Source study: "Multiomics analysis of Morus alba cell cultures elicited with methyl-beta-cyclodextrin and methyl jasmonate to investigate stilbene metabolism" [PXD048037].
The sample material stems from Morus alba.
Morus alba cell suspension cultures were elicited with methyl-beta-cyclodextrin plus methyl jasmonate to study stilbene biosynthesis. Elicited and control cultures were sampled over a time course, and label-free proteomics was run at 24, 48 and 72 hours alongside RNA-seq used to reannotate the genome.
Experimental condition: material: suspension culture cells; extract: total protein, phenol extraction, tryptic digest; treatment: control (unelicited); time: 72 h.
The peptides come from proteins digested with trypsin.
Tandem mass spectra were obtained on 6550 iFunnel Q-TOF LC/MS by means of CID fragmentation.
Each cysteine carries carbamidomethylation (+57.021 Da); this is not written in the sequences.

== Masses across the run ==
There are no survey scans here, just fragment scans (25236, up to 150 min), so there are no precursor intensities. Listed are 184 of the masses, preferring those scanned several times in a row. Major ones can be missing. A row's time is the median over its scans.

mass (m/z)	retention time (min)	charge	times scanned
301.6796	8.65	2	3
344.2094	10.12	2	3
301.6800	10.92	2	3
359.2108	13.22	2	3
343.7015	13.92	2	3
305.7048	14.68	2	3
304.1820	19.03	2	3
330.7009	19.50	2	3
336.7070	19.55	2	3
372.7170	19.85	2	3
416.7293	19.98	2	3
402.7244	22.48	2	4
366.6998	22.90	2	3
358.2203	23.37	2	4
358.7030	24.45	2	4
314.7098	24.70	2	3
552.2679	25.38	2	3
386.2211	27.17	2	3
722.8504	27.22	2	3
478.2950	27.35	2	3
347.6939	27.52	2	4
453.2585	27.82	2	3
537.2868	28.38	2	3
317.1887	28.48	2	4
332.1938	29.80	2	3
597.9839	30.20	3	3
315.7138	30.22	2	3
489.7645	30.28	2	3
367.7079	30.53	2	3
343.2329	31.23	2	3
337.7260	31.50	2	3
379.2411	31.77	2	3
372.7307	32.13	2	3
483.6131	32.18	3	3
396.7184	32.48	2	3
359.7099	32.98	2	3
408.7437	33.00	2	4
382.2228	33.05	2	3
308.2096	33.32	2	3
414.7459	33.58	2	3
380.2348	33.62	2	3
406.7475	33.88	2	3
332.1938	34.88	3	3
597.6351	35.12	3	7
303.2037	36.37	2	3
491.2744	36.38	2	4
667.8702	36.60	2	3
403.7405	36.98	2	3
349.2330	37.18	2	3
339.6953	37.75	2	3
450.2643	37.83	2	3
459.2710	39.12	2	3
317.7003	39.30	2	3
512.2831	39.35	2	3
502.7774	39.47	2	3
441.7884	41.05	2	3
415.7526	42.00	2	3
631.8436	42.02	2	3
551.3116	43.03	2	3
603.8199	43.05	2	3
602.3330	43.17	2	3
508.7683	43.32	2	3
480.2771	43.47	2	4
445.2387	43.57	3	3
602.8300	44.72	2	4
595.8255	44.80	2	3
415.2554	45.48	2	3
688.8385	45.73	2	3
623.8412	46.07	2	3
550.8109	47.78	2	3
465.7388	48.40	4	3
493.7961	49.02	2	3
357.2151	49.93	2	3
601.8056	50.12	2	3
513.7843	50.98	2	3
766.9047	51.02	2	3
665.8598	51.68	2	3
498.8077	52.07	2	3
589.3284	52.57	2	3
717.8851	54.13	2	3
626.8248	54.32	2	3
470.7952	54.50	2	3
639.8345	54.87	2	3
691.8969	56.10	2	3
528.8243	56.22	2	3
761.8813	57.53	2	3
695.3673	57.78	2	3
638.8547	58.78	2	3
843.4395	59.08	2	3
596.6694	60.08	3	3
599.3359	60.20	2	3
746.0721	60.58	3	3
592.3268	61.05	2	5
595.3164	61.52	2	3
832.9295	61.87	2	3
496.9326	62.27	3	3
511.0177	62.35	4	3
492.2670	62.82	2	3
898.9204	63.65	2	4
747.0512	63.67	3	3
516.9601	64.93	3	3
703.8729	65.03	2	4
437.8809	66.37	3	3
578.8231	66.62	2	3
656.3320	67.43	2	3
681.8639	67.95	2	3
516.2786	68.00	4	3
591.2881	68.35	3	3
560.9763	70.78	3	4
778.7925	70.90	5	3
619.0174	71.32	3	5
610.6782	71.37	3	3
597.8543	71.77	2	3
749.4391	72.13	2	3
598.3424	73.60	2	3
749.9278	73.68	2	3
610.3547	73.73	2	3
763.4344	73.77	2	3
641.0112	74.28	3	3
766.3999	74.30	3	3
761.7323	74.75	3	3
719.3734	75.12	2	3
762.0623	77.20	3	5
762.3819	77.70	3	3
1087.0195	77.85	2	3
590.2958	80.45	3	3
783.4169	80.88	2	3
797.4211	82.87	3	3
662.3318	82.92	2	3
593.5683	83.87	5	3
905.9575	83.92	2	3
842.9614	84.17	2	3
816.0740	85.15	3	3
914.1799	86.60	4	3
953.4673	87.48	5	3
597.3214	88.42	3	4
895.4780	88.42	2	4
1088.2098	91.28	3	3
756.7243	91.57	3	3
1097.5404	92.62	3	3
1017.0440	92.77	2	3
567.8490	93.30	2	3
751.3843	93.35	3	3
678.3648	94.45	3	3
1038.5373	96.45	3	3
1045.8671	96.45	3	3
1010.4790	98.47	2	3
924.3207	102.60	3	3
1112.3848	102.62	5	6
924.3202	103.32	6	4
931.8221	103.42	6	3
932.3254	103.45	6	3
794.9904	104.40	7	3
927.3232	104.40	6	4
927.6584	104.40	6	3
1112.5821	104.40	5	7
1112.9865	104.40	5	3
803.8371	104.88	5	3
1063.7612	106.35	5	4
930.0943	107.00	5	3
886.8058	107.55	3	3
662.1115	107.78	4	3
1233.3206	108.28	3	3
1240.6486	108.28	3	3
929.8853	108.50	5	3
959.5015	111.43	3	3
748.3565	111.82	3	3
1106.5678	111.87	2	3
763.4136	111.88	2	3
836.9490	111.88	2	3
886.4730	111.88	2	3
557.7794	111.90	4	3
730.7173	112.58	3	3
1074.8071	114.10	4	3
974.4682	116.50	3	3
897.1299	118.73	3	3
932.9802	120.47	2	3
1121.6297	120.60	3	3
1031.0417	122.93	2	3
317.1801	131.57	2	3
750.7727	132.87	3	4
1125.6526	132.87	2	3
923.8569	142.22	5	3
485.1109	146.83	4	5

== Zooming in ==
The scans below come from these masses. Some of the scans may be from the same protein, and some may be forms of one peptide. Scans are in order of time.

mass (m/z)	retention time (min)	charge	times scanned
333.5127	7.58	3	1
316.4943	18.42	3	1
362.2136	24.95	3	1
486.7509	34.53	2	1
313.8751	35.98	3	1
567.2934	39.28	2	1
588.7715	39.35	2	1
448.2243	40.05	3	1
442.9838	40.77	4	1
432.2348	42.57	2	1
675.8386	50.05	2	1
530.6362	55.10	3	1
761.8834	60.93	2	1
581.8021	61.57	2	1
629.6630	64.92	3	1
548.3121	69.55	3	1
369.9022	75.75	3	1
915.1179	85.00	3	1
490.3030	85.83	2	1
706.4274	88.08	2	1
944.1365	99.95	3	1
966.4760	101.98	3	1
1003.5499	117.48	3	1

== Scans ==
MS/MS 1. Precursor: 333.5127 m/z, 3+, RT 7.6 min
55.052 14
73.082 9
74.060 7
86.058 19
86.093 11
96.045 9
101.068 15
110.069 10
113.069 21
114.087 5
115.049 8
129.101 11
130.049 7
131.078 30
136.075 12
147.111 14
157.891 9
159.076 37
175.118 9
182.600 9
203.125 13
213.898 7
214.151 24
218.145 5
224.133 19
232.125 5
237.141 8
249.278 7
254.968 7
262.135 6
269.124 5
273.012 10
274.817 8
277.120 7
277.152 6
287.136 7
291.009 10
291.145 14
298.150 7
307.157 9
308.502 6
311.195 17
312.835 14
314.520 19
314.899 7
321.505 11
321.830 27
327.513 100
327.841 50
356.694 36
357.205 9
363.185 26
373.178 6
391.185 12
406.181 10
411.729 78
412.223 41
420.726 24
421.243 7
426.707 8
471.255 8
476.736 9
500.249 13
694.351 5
Candidates:
* GTQLVHSEK: high, 95%
From: glutathione transferase (L484_009076, W9QLQ7, Morus notabilis)
Marked peaks: y1 (147.11); y1^2 (74.06); y3 (363.19); y4 (500.25); y7^2 (420.73); y8^2 (471.26); b2 (159.08); b3 (287.14); b8^2 (426.71); y1-H2O (129.10); y7-H2O^2 (411.73); y7-NH3^2 (412.22); b3-H2O (269.12); prec-H2O^3 (327.51); prec-NH3^3 (327.84); immonium H (110.07)

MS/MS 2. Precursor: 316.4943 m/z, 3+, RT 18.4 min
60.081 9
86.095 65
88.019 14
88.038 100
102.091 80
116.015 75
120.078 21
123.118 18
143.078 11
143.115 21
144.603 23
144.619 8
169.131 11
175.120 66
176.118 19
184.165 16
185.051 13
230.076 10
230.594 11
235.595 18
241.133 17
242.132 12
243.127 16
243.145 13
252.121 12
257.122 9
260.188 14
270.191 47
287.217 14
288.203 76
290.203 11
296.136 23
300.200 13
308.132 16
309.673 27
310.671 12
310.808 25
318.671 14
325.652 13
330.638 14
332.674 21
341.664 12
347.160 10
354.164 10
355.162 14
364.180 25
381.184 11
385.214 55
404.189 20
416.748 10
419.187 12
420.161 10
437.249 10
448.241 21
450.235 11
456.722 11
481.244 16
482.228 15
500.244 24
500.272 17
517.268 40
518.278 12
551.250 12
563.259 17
Candidates:
* RLDDCLR: high, 95%
From: 3-oxoacyl-[acyl-carrier-protein] synthase (L484_021702, W9S6R3, Morus notabilis)
Marked peaks: y1 (175.12); y2 (288.20); y2^2 (144.60); y3 (448.24); y4 (563.26); b2 (270.19); b3 (385.21); b4 (500.24); b5^2 (330.64); b4-H2O (482.23); immonium L/I (86.10); immonium D (88.04)

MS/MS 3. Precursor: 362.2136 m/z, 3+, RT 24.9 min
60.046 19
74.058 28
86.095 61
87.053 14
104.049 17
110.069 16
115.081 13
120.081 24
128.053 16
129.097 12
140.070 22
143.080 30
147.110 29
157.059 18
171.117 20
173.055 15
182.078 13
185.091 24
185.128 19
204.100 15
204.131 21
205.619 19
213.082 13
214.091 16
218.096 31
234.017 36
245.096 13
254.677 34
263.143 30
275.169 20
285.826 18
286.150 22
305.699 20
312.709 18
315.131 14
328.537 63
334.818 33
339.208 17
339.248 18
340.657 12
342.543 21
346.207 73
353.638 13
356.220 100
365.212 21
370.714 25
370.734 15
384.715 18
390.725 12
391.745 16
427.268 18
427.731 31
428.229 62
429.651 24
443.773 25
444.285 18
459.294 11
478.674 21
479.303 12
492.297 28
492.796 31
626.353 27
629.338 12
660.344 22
Candidates:
* TPIKDAIAAGK: high, 90%
From: ribose-5-phosphate isomerase (L484_024593, W9RQW9, Morus notabilis)
Marked peaks: y1 (147.11); y2 (204.13); y3 (275.17); y4 (346.21); y5 (459.29); y9^2 (443.77); y10^2 (492.30); b6 (626.35); prec-H2O^3 (356.22); immonium L/I (86.10); y10^2 13C (492.80)

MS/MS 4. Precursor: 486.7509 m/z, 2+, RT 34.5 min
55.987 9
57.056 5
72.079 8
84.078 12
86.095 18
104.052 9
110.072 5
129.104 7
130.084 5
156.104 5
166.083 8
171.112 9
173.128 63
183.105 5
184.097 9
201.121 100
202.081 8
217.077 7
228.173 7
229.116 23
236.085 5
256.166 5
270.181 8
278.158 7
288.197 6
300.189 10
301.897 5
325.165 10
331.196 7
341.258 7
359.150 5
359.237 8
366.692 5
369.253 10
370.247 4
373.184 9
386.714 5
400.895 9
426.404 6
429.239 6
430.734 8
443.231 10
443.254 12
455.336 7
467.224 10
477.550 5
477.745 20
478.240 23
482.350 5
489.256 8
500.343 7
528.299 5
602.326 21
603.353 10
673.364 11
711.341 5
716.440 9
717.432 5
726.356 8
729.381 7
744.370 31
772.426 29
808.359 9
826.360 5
Candidates:
* DLTDHLMK: high, 90%
From: a variant or close relative of Actin-7 (L484_007901, W9REV6, Morus notabilis)
Marked peaks: y2 (278.16); y4 (528.30); y6 (744.37); y7^2 (429.24); b2 (229.12); b7 (826.36); y1-H2O (129.10); y1-NH3 (130.08); y6-H2O (726.36); b7-H2O (808.36); a2 (201.12); prec-H2O^2 (477.75); prec-NH3^2 (478.24); LTDH internal (467.22); immonium L/I (86.10); immonium M (104.05); immonium H (110.07)

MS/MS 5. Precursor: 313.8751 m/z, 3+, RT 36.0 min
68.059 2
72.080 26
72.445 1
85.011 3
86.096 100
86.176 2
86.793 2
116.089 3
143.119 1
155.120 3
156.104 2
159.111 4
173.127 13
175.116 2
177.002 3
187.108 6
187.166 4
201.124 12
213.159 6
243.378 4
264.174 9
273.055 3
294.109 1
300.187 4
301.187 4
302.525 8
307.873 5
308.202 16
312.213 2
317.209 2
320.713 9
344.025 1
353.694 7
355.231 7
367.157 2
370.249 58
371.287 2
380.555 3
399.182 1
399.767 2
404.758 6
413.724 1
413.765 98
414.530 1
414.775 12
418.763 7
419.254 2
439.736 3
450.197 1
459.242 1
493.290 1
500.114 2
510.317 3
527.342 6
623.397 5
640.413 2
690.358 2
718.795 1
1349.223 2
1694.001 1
Candidates:
* LSVIPVRR: very high, 99%
From: Small ribosomal subunit protein uS5 (L484_005567, W9QVZ3, Morus notabilis)
Marked peaks: y1 (175.12); y4 (527.34); y4^2 (264.17); y5 (640.41); y5^2 (320.71); y6^2 (370.25); y7^2 (413.77); b2 (201.12); b3 (300.19); y4-NH3 (510.32); y5-NH3 (623.40); y7-H2O^2 (404.76); a2 (173.13); prec-H2O^3 (307.87); prec-NH3^3 (308.20); SV-CO internal (159.11); SV internal (187.11); VI internal (213.16); immonium V (72.08); immonium L/I (86.10)

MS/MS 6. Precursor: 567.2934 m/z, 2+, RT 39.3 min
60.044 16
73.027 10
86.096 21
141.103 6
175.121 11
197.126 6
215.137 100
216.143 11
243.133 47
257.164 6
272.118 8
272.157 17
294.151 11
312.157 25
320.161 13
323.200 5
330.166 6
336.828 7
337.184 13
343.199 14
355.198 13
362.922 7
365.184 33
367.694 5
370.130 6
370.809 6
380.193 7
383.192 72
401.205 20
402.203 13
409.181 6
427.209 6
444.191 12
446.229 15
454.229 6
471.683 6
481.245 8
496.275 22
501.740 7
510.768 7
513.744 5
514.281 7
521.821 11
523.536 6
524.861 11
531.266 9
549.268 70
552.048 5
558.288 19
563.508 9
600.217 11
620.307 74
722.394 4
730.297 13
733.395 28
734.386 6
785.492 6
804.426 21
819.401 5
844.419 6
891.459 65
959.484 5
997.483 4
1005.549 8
Candidates:
* EISALAPSSMK: high, 90%
From: a variant or close relative of Actin-7 (L484_007901, W9REV6, Morus notabilis)
Marked peaks: y3 (365.18); y5 (549.27); y6 (620.31); y7 (733.40); y8 (804.43); y9 (891.46); y9^2 (446.23); b2 (243.13); b3 (330.17); b4 (401.21); b5 (514.28); y5-H2O (531.27); b3-H2O (312.16); b4-H2O (383.19); b5-H2O (496.28); a2 (215.14); prec-H2O^2 (558.29); ISA internal (272.16); SALA internal (343.20); immonium S (60.04); immonium L/I (86.10); a2 13C (216.14)

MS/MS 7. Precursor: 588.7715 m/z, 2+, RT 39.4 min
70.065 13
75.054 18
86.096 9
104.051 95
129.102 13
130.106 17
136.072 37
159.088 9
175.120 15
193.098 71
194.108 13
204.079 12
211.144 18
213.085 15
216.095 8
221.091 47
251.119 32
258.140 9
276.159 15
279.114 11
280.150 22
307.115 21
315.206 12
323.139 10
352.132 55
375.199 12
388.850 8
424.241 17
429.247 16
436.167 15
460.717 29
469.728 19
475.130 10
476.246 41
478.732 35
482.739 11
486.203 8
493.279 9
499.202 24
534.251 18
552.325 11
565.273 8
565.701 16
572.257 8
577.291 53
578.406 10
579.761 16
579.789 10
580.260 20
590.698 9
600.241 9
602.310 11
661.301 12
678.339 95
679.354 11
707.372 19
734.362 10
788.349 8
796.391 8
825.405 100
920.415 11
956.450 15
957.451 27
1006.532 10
Candidates:
* GYMFTTTAER: very high, 99%
From: Actin-7 (L484_007901, W9REV6, Morus notabilis)
Marked peaks: y1 (175.12); y3 (375.20); y4 (476.25); y5 (577.29); y6 (678.34); y7 (825.41); y8 (956.45); y8^2 (478.73); b2 (221.09); b3 (352.13); b4 (499.20); b5 (600.24); y5-H2O^2 (280.15); y8-H2O^2 (469.73); a2 (193.10); a5 (572.26); prec-H2O^2 (579.76); prec-NH3^2 (580.26); MF-CO internal (251.12); MF internal (279.11); immonium M (104.05)

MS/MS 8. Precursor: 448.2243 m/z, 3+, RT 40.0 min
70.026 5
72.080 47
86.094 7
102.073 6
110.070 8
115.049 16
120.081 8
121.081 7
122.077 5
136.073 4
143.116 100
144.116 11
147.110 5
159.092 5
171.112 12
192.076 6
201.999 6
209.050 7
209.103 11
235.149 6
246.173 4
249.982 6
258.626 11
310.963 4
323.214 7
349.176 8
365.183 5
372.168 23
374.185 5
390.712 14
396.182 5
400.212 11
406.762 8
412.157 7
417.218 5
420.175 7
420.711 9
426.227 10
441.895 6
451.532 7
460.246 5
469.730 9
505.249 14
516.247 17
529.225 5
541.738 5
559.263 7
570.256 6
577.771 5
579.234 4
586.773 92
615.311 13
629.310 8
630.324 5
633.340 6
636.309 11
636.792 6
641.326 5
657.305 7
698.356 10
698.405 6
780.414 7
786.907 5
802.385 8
Candidates:
* AVYAHWVPEDR: very high, 99%
From: UDP-glucose 6-dehydrogenase (L484_021004, W9R4P1, Morus notabilis)
Marked peaks: y4 (516.25); y4^2 (258.63); y5 (615.31); y7^2 (469.73); y8^2 (505.25); y9^2 (586.77); y10^2 (636.31); b2 (171.11); y9-H2O^2 (577.77); a2 (143.12); AH internal (209.10); YAH internal (372.17); immonium V (72.08); immonium H (110.07); immonium Y (136.07); immonium W (159.09)

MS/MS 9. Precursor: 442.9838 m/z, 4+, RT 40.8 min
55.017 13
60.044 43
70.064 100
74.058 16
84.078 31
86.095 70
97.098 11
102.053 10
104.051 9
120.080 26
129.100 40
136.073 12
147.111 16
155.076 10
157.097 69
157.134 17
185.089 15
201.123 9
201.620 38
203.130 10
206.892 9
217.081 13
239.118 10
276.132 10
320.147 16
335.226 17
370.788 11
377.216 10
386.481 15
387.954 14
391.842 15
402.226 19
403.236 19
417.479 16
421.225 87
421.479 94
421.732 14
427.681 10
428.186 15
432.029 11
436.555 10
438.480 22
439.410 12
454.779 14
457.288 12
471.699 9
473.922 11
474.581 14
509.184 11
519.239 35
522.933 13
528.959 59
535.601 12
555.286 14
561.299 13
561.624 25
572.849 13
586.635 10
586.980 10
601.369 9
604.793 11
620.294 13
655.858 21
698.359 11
Candidates:
* SPFQEHTDLLAKPTGK: high, 90%
From: Small ribosomal subunit protein uS5 (L484_005567, W9QVZ3, Morus notabilis)
Marked peaks: y1 (147.11); y4 (402.23); y4^2 (201.62); y6 (601.37); y6^3 (201.12); y14^3 (528.96); y15^3 (561.30); y15^4 (421.23); b2 (185.09); b8^2 (471.70); b11^2 (620.29); y1-H2O (129.10); b9-H2O^2 (519.24); a1 (60.04); a2 (157.10); prec-H2O^4 (438.48); immonium P (70.06); immonium L/I (86.10); immonium E (102.05); immonium F (120.08); y15^4 13C (421.48); y15^4 13C2 (421.73)

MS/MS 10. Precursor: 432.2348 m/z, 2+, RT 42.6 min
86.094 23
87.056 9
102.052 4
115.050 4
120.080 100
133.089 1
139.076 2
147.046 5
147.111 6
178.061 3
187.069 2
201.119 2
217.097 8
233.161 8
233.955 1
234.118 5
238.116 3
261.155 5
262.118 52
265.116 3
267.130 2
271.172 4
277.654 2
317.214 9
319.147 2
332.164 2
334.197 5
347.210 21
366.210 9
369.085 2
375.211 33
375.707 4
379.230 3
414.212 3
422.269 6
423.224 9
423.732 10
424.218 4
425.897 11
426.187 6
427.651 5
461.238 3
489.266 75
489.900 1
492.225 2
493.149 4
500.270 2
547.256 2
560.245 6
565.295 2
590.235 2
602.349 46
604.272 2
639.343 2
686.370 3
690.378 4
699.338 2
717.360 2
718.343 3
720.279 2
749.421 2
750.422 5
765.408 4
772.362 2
Candidates:
* GGFLGDGIK: very high, 98%
From: Glutathione peroxidase (L484_024694, W9RT74, Morus notabilis)
Marked peaks: y1 (147.11); y3 (317.21); y5 (489.27); y6 (602.35); y7 (749.42); y7^2 (375.21); b2 (115.05); b3 (262.12); b6 (547.26); b7 (604.27); b8 (717.36); y7-H2O^2 (366.21); b5-H2O (414.21); b8-H2O (699.34); a2 (87.06); prec-H2O^2 (423.22); immonium L/I (86.09); immonium F (120.08)

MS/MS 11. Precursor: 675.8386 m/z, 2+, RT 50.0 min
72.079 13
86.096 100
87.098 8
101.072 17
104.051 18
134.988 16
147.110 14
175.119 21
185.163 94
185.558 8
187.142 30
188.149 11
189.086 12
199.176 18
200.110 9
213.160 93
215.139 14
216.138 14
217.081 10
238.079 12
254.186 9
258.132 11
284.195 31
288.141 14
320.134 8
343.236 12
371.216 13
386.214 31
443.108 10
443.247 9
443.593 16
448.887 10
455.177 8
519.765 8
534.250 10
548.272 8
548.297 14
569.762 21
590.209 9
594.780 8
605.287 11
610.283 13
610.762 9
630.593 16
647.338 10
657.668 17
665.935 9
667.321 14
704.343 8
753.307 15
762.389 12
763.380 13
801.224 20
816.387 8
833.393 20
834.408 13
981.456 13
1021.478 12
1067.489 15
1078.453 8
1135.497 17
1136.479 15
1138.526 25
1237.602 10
Candidates:
* IVASFEGNFPNR: high, 90%
From: dynamin GTPase (L484_012638, W9SHM5, Morus notabilis)
Marked peaks: y1 (175.12); y3 (386.21); y6 (704.34); y7 (833.39); y9 (1067.49); y9^2 (534.25); y10 (1138.53); y10^2 (569.76); y11 (1237.60); b2 (213.16); b3 (284.20); b6 (647.34); a2 (185.16); prec-NH3^2 (667.32); immonium V (72.08); immonium L/I (86.10); immonium L/I 13C (87.10)

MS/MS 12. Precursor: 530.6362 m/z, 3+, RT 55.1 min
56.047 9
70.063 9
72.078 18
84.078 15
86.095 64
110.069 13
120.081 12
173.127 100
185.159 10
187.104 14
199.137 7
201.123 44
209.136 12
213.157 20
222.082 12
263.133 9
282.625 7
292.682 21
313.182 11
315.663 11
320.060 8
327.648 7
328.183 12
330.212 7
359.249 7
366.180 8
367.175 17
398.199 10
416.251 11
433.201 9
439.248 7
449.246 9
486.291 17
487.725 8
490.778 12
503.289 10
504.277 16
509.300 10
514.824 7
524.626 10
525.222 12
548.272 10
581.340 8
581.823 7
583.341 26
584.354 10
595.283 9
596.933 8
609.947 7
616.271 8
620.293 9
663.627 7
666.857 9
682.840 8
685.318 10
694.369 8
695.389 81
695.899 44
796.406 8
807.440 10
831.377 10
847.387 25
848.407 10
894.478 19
Candidates:
* SITQHVEVLPPLEK: high, 90%
From: Shaggy-related protein kinase epsilon (L484_020526, W9SBA1, Morus notabilis)
Marked peaks: y4 (486.29); y5 (583.34); y12^2 (695.39); b2 (201.12); b7^2 (398.20); b8 (894.48); b9^2 (504.28); a2 (173.13); prec-H2O^3 (524.63); VEV internal (328.18); immonium P (70.06); immonium V (72.08); immonium L/I (86.10); immonium H (110.07)

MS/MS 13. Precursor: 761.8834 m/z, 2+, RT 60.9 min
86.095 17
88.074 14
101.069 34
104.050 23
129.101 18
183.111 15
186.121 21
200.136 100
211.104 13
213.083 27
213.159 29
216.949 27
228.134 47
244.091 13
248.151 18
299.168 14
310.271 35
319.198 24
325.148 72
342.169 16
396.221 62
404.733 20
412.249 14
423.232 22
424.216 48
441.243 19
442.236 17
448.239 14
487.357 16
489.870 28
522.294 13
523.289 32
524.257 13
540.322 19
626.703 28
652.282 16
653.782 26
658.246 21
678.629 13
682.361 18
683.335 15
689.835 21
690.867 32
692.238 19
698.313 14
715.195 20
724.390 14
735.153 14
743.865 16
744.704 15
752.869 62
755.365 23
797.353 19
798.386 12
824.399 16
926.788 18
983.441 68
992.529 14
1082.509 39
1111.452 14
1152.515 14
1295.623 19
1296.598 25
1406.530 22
Candidates:
* QVNVVWDAYEATK: very high, 99%
From: UDP-glucose 6-dehydrogenase (L484_021004, W9R4P1, Morus notabilis)
Marked peaks: y3 (319.20); y4 (448.24); y7 (797.35); y8 (983.44); y9 (1082.51); y11 (1295.62); b2 (228.13); b4 (441.24); y1-H2O (129.10); b2-NH3 (211.10); b3-NH3 (325.15); b4-H2O (423.23); b4-NH3 (424.22); b5-H2O (522.29); b5-NH3 (523.29); b7-NH3 (824.40); a1 (101.07); a2 (200.14); prec-H2O^2 (752.87)

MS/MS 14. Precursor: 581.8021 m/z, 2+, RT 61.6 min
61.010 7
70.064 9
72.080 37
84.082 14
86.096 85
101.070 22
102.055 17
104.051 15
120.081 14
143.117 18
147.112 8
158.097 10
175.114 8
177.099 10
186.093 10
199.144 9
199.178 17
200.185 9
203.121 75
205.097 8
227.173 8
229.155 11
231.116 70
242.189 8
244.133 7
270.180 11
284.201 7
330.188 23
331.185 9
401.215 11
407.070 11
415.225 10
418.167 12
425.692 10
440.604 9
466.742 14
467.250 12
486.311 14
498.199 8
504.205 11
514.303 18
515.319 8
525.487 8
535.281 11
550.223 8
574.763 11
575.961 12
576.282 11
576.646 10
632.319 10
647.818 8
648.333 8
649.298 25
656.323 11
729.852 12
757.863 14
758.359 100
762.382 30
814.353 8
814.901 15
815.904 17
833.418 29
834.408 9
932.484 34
Candidates:
* MVVALVDMER: very high, 99%
From: dynamin GTPase (L484_012638, W9SHM5, Morus notabilis)
Marked peaks: y4 (550.22); y5 (649.30); y6 (762.38); y7 (833.42); y8 (932.48); y8^2 (466.74); b2 (231.12); b3 (330.19); b4 (401.22); b5 (514.30); a2 (203.12); a5 (486.31); VV internal (199.14); VVA internal (270.18); immonium V (72.08); immonium L/I (86.10); immonium E (102.06); immonium M (104.05)

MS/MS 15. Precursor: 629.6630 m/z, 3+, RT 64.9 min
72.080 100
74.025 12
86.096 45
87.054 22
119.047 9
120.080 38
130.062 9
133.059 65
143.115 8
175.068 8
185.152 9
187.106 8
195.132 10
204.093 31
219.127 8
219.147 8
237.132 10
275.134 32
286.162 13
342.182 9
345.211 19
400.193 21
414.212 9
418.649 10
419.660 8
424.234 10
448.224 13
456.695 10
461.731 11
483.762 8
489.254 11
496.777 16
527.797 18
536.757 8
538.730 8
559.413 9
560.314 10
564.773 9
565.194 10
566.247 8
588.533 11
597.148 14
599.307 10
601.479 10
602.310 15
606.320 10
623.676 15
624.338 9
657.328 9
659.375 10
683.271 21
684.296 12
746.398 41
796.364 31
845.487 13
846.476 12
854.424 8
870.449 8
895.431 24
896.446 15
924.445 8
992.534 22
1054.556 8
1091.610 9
Candidates:
* HVMEADIVFVSVNTPTK: very high, 99%
From: a variant or close relative of UDP-glucose 6-dehydrogenase (L484_021004, W9R4P1, Morus notabilis)
Marked peaks: y3 (345.21); y5 (560.31); y6 (659.38); y7 (746.40); y8 (845.49); y9 (992.53); y9^2 (496.78); y10 (1091.61); b2 (237.13); b6 (683.27); b7 (796.36); b8 (895.43); b8^2 (448.22); b2-H2O (219.13); VS internal (187.11); immonium V (72.08); immonium L/I (86.10); immonium N (87.05); immonium F (120.08)

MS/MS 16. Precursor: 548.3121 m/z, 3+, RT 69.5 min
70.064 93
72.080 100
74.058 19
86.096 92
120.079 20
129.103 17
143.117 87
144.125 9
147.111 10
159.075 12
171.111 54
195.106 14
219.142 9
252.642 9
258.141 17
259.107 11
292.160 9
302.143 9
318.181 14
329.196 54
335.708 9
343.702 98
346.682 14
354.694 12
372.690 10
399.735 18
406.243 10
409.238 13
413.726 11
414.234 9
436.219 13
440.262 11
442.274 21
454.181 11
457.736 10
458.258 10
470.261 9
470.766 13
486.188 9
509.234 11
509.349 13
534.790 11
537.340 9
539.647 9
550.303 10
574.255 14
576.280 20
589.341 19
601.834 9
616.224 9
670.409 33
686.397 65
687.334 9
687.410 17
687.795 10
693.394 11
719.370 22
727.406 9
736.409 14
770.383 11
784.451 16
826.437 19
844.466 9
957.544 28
Candidates:
* TGVYKPPTLPFIPGR: high, 90%
From: Probable quinone oxidoreductase (L484_001759, W9RQX7, Morus notabilis)
Marked peaks: y3 (329.20); y4 (442.27); y5 (589.34); y6 (686.40); y6^2 (343.70); y12^2 (693.39); b2 (159.08); b3 (258.14); b8 (844.47); b9 (957.54); b8-H2O (826.44); b8-H2O^2 (413.73); b9-H2O^2 (470.26); b9-NH3^2 (470.77); immonium P (70.06); immonium V (72.08); immonium L/I (86.10); immonium F (120.08)

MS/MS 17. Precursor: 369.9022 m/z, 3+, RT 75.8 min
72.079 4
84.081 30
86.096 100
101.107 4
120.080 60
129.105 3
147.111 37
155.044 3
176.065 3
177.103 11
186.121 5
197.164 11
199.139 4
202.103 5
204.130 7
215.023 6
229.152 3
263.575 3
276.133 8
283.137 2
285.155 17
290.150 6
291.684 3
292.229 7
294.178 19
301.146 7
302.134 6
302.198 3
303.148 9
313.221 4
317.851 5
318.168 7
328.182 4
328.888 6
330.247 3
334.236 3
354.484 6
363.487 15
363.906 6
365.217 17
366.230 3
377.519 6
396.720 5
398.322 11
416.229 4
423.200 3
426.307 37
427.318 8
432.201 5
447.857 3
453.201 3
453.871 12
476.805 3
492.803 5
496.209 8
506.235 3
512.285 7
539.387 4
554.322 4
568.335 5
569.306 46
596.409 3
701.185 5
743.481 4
Candidates:
* KIAILGFAFK: very high, 99%
From: UDP-glucose 6-dehydrogenase (L484_021004, W9R4P1, Morus notabilis)
Marked peaks: y1 (147.11); y2 (294.18); y3 (365.22); y4 (512.29); y5 (569.31); y5^2 (285.16); b3 (313.22); b4 (426.31); b5 (539.39); b6 (596.41); b7 (743.48); a1 (101.11); GFA internal (276.13); GFAF internal (423.20); immonium K-NH3 (84.08); immonium L/I (86.10); immonium F (120.08)

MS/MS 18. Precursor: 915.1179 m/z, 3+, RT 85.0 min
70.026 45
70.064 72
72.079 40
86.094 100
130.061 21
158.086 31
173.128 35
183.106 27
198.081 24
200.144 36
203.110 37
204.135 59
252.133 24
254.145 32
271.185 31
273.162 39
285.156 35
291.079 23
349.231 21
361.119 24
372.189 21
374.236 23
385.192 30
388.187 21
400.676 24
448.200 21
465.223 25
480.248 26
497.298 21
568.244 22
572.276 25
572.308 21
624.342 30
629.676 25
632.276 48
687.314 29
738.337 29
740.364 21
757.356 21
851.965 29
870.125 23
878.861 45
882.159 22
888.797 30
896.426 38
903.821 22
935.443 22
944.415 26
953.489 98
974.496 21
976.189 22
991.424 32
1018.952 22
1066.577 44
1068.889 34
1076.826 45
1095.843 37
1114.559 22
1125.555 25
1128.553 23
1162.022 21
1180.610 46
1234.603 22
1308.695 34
Candidates:
* ISSVNAMSALCEATGANISE[Methyl]VSYAVGK: low, 40%
From: UDP-glucose 6-dehydrogenase (L484_021004, W9R4P1, Morus notabilis), if the peptide is right
Marked peaks: y2 (204.14); y4 (374.24); y6 (624.34); y9 (953.49); y10 (1066.58); y11 (1180.61); y13 (1308.70); b6 (572.31); b10 (974.50); a2 (173.13); VNA internal (285.16); CEA internal (361.12); SVNA internal (372.19); immonium V (72.08); immonium L/I (86.09)

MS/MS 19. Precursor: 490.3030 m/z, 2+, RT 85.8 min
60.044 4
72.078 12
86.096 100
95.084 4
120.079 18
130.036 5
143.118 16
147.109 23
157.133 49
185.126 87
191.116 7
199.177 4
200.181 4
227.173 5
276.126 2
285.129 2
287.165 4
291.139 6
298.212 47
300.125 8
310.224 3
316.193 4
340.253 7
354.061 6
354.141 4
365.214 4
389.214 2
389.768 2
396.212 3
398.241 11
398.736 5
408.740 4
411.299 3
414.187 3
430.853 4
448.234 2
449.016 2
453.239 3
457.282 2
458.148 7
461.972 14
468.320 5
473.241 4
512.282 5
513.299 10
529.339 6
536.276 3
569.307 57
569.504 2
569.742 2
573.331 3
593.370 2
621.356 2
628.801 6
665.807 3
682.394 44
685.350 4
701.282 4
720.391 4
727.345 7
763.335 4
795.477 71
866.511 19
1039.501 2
Against scan 17, this peptide measures about 128.09 Da lighter. The peaks in common include scan 17's y3, y4 and y5. Moved by the same mass: scan 17's b3 to 185.13 (b2 here), b4 to 298.21 (b3 here), b5 to 411.30 (b4 here), b6 to 468.32 (b5 here).
Candidates:
* IAILGFAFK: very high, 99%
From: UDP-glucose 6-dehydrogenase (L484_021004, W9R4P1, Morus notabilis)
Marked peaks: y3 (365.21); y4 (512.28); y5 (569.31); y6 (682.39); y7 (795.48); y7^2 (398.24); y8 (866.51); b2 (185.13); b3 (298.21); b4 (411.30); b5 (468.32); a2 (157.13); IL internal (227.17); immonium L/I (86.10); immonium F (120.08)

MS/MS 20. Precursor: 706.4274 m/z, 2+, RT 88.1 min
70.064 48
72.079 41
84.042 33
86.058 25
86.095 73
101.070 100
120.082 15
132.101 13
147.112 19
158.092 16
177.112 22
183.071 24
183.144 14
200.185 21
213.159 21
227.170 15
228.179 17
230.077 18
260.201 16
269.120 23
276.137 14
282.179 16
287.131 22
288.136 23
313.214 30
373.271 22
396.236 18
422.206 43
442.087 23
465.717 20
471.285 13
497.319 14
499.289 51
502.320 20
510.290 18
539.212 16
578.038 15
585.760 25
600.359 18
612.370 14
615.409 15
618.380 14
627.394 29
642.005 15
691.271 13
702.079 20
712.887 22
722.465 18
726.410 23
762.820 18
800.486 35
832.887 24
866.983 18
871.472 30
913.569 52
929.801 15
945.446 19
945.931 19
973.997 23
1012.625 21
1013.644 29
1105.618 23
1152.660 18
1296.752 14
Candidates:
* ASQLVLNAIEILK: very high, 99%
From: DNA-directed RNA polymerase II subunit (L484_027454, W9RXZ5, Morus notabilis)
Marked peaks: y1 (147.11); y2 (260.20); y4 (502.32); y5 (615.41); y7 (800.49); y8 (913.57); y9 (1012.63); y11^2 (627.39); b3 (287.13); b5 (499.29); b6 (612.37); b7 (726.41); b11 (1152.66); y11-H2O^2 (618.38); b3-H2O (269.12); immonium V (72.08); immonium L/I (86.10); immonium Q (101.07)

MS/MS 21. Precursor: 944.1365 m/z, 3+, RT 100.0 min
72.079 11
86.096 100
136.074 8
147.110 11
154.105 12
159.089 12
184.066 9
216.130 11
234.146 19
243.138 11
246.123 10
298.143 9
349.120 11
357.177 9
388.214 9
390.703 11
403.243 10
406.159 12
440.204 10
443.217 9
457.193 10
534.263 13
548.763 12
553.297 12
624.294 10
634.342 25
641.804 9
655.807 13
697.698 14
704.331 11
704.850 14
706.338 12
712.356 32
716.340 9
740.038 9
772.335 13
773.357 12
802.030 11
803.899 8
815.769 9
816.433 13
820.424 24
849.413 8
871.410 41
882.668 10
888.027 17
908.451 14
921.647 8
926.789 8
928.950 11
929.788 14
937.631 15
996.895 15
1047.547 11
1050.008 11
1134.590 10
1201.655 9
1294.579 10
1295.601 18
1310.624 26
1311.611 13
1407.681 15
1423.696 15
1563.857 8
Candidates:
* DVYAHWVPVDQIICSNLWSAELSK: high, 90%
From: a variant or close relative of UDP-glucose 6-dehydrogenase (L484_021004, W9R4P1, Morus notabilis)
Marked peaks: y1 (147.11); y2 (234.15); y6 (634.34); y7 (820.42); y9 (1047.55); y10 (1134.59); y12 (1407.68); b6 (772.34); b7 (871.41); b9^2 (534.26); b11 (1310.62); b11^2 (655.81); b12 (1423.70); b12^2 (712.36); y2-H2O (216.13); DQI internal (357.18); PVDQI internal (553.30); immonium V (72.08); immonium L/I (86.10); immonium Y (136.07); immonium W (159.09)

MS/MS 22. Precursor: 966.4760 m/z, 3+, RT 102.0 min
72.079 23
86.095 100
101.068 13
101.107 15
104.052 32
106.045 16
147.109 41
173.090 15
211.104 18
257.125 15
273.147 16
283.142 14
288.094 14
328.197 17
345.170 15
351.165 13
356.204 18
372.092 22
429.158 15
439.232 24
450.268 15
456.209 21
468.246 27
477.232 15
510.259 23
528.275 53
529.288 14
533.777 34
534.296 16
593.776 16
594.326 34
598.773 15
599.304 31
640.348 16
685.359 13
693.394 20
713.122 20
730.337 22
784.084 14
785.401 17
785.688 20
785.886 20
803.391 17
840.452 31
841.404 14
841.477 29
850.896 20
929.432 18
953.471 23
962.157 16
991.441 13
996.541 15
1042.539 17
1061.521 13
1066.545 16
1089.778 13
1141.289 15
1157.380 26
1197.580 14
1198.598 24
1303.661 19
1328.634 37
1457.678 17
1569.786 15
Candidates:
* AAGGVATPADAALMMQLGCDGVFVGSGVFK: high, 90%
From: pyridoxal 5'-phosphate synthase (glutamine hydrolyzing) (L484_022003, W9RXB1, Morus notabilis)
Marked peaks: y4 (450.27); y6 (594.33); y7 (693.39); y8 (840.45); y10 (996.54); y15^2 (785.40); y16^2 (850.90); b4 (257.13); b7 (528.28); b12 (953.47); b13 (1066.55); b14 (1197.58); b15 (1328.63); b17 (1569.79); b7-H2O (510.26); immonium V (72.08); immonium L/I (86.10); immonium K (101.11); immonium M (104.05)

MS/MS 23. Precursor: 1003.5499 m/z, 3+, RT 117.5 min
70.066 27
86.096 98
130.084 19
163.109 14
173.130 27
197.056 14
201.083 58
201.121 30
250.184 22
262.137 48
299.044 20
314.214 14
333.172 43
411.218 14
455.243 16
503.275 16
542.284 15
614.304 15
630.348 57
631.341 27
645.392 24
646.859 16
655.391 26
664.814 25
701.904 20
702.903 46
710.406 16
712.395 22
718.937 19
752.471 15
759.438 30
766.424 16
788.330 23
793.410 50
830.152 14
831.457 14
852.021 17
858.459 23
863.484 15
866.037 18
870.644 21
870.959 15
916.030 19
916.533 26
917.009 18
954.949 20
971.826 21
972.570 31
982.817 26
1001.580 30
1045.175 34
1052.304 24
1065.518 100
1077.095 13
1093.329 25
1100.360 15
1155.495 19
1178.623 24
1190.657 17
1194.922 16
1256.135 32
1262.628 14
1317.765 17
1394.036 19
Candidates:
* SLLDPLAK[Methyl]PQLVDLLAELGSQYPSIADK: very low, 20%
* SLLDPLAKPQLVD[Methyl]LLAELGSQYPSIADK: very low, 10%
* SLLD[Methyl]PLAKPQLVDLLAELGSQYPSIADK: very low, 10%
From: Uncharacterized RNA-binding protein (L484_018029, W9RRQ2, Morus notabilis), if the peptide is right
Marked peaks, assuming the first: y2 (262.14); y3 (333.17); y6 (630.35); y7 (793.41); y10 (1065.52); y11 (1178.62); b2 (201.12); b7 (710.41); b12^2 (645.39); b13^2 (702.90); b14^2 (759.44); b17^2 (916.03); b18^2 (972.57); y1-NH3 (130.08); b4-H2O (411.22); a2 (173.13); immonium P (70.07); immonium L/I (86.10); b17^2 13C (916.53)

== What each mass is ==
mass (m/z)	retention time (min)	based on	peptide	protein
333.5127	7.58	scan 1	GTQLVHSEK	glutathione transferase (W9QLQ7)
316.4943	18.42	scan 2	RLDDCLR	3-oxoacyl-[acyl-carrier-protein] synthase (W9S6R3)
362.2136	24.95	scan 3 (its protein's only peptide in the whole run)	TPIKDAIAAGK	ribose-5-phosphate isomerase (W9RQW9) (rests on one peptide)
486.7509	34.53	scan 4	DLTDHLMK	a variant or close relative of Actin-7 (W9REV6)
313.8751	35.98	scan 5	LSVIPVRR	Small ribosomal subunit protein uS5 (W9QVZ3)
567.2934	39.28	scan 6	EISALAPSSMK	a variant or close relative of Actin-7 (W9REV6)
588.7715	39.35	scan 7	GYMFTTTAER	Actin-7 (W9REV6)
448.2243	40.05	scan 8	AVYAHWVPEDR	UDP-glucose 6-dehydrogenase (W9R4P1)
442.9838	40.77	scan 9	SPFQEHTDLLAKPTGK	Small ribosomal subunit protein uS5 (W9QVZ3)
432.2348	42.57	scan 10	GGFLGDGIK	Glutathione peroxidase (W9RT74)
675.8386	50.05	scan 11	IVASFEGNFPNR	dynamin GTPase (W9SHM5)
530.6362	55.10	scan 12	SITQHVEVLPPLEK	Shaggy-related protein kinase epsilon (W9SBA1)
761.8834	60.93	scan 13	QVNVVWDAYEATK	UDP-glucose 6-dehydrogenase (W9R4P1)
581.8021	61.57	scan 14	MVVALVDMER	dynamin GTPase (W9SHM5)
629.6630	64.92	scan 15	HVMEADIVFVSVNTPTK	a variant or close relative of UDP-glucose 6-dehydrogenase (W9R4P1)
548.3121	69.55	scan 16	TGVYKPPTLPFIPGR	Probable quinone oxidoreductase (W9RQX7)
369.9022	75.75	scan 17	KIAILGFAFK	UDP-glucose 6-dehydrogenase (W9R4P1)
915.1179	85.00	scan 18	ISSVNAMSALCEATGANISE[Methyl]VSYAVGK (only a guess)	UDP-glucose 6-dehydrogenase (W9R4P1), if the peptide is right
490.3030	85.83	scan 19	IAILGFAFK	UDP-glucose 6-dehydrogenase (W9R4P1)
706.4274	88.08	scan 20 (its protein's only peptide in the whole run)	ASQLVLNAIEILK	DNA-directed RNA polymerase II subunit (W9RXZ5) (rests on one peptide)
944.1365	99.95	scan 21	DVYAHWVPVDQIICSNLWSAELSK	a variant or close relative of UDP-glucose 6-dehydrogenase (W9R4P1)
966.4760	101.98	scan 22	AAGGVATPADAALMMQLGCDGVFVGSGVFK	pyridoxal 5'-phosphate synthase (glutamine hydrolyzing) (W9RXB1)
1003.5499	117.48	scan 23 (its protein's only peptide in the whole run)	SLLDPLAK[Methyl]PQLVDLLAELGSQYPSIADK (only a guess)	Uncharacterized RNA-binding protein (W9RRQ2), if the peptide is right (rests on one peptide)

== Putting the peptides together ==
- Scans 4, 6 and 7: 3 peptides of Actin-7 (L484_007901, W9REV6, Morus notabilis) or of its close relatives.
- Scans 5 and 9: 2 peptides of Small ribosomal subunit protein uS5 (L484_005567, W9QVZ3, Morus notabilis). These scans cover residues 143-150 and 247-262 of its 274 residues.
- Scans 8, 13, 15, 17, 19 and 21: 6 peptides of UDP-glucose 6-dehydrogenase (L484_021004, W9R4P1, Morus notabilis) or of its close relatives. Scan 18 may belong here too.
- Scans 11 and 14: 2 peptides of dynamin GTPase (L484_012638, W9SHM5, Morus notabilis). These scans cover residues 366-377 and 481-490 of its 925 residues.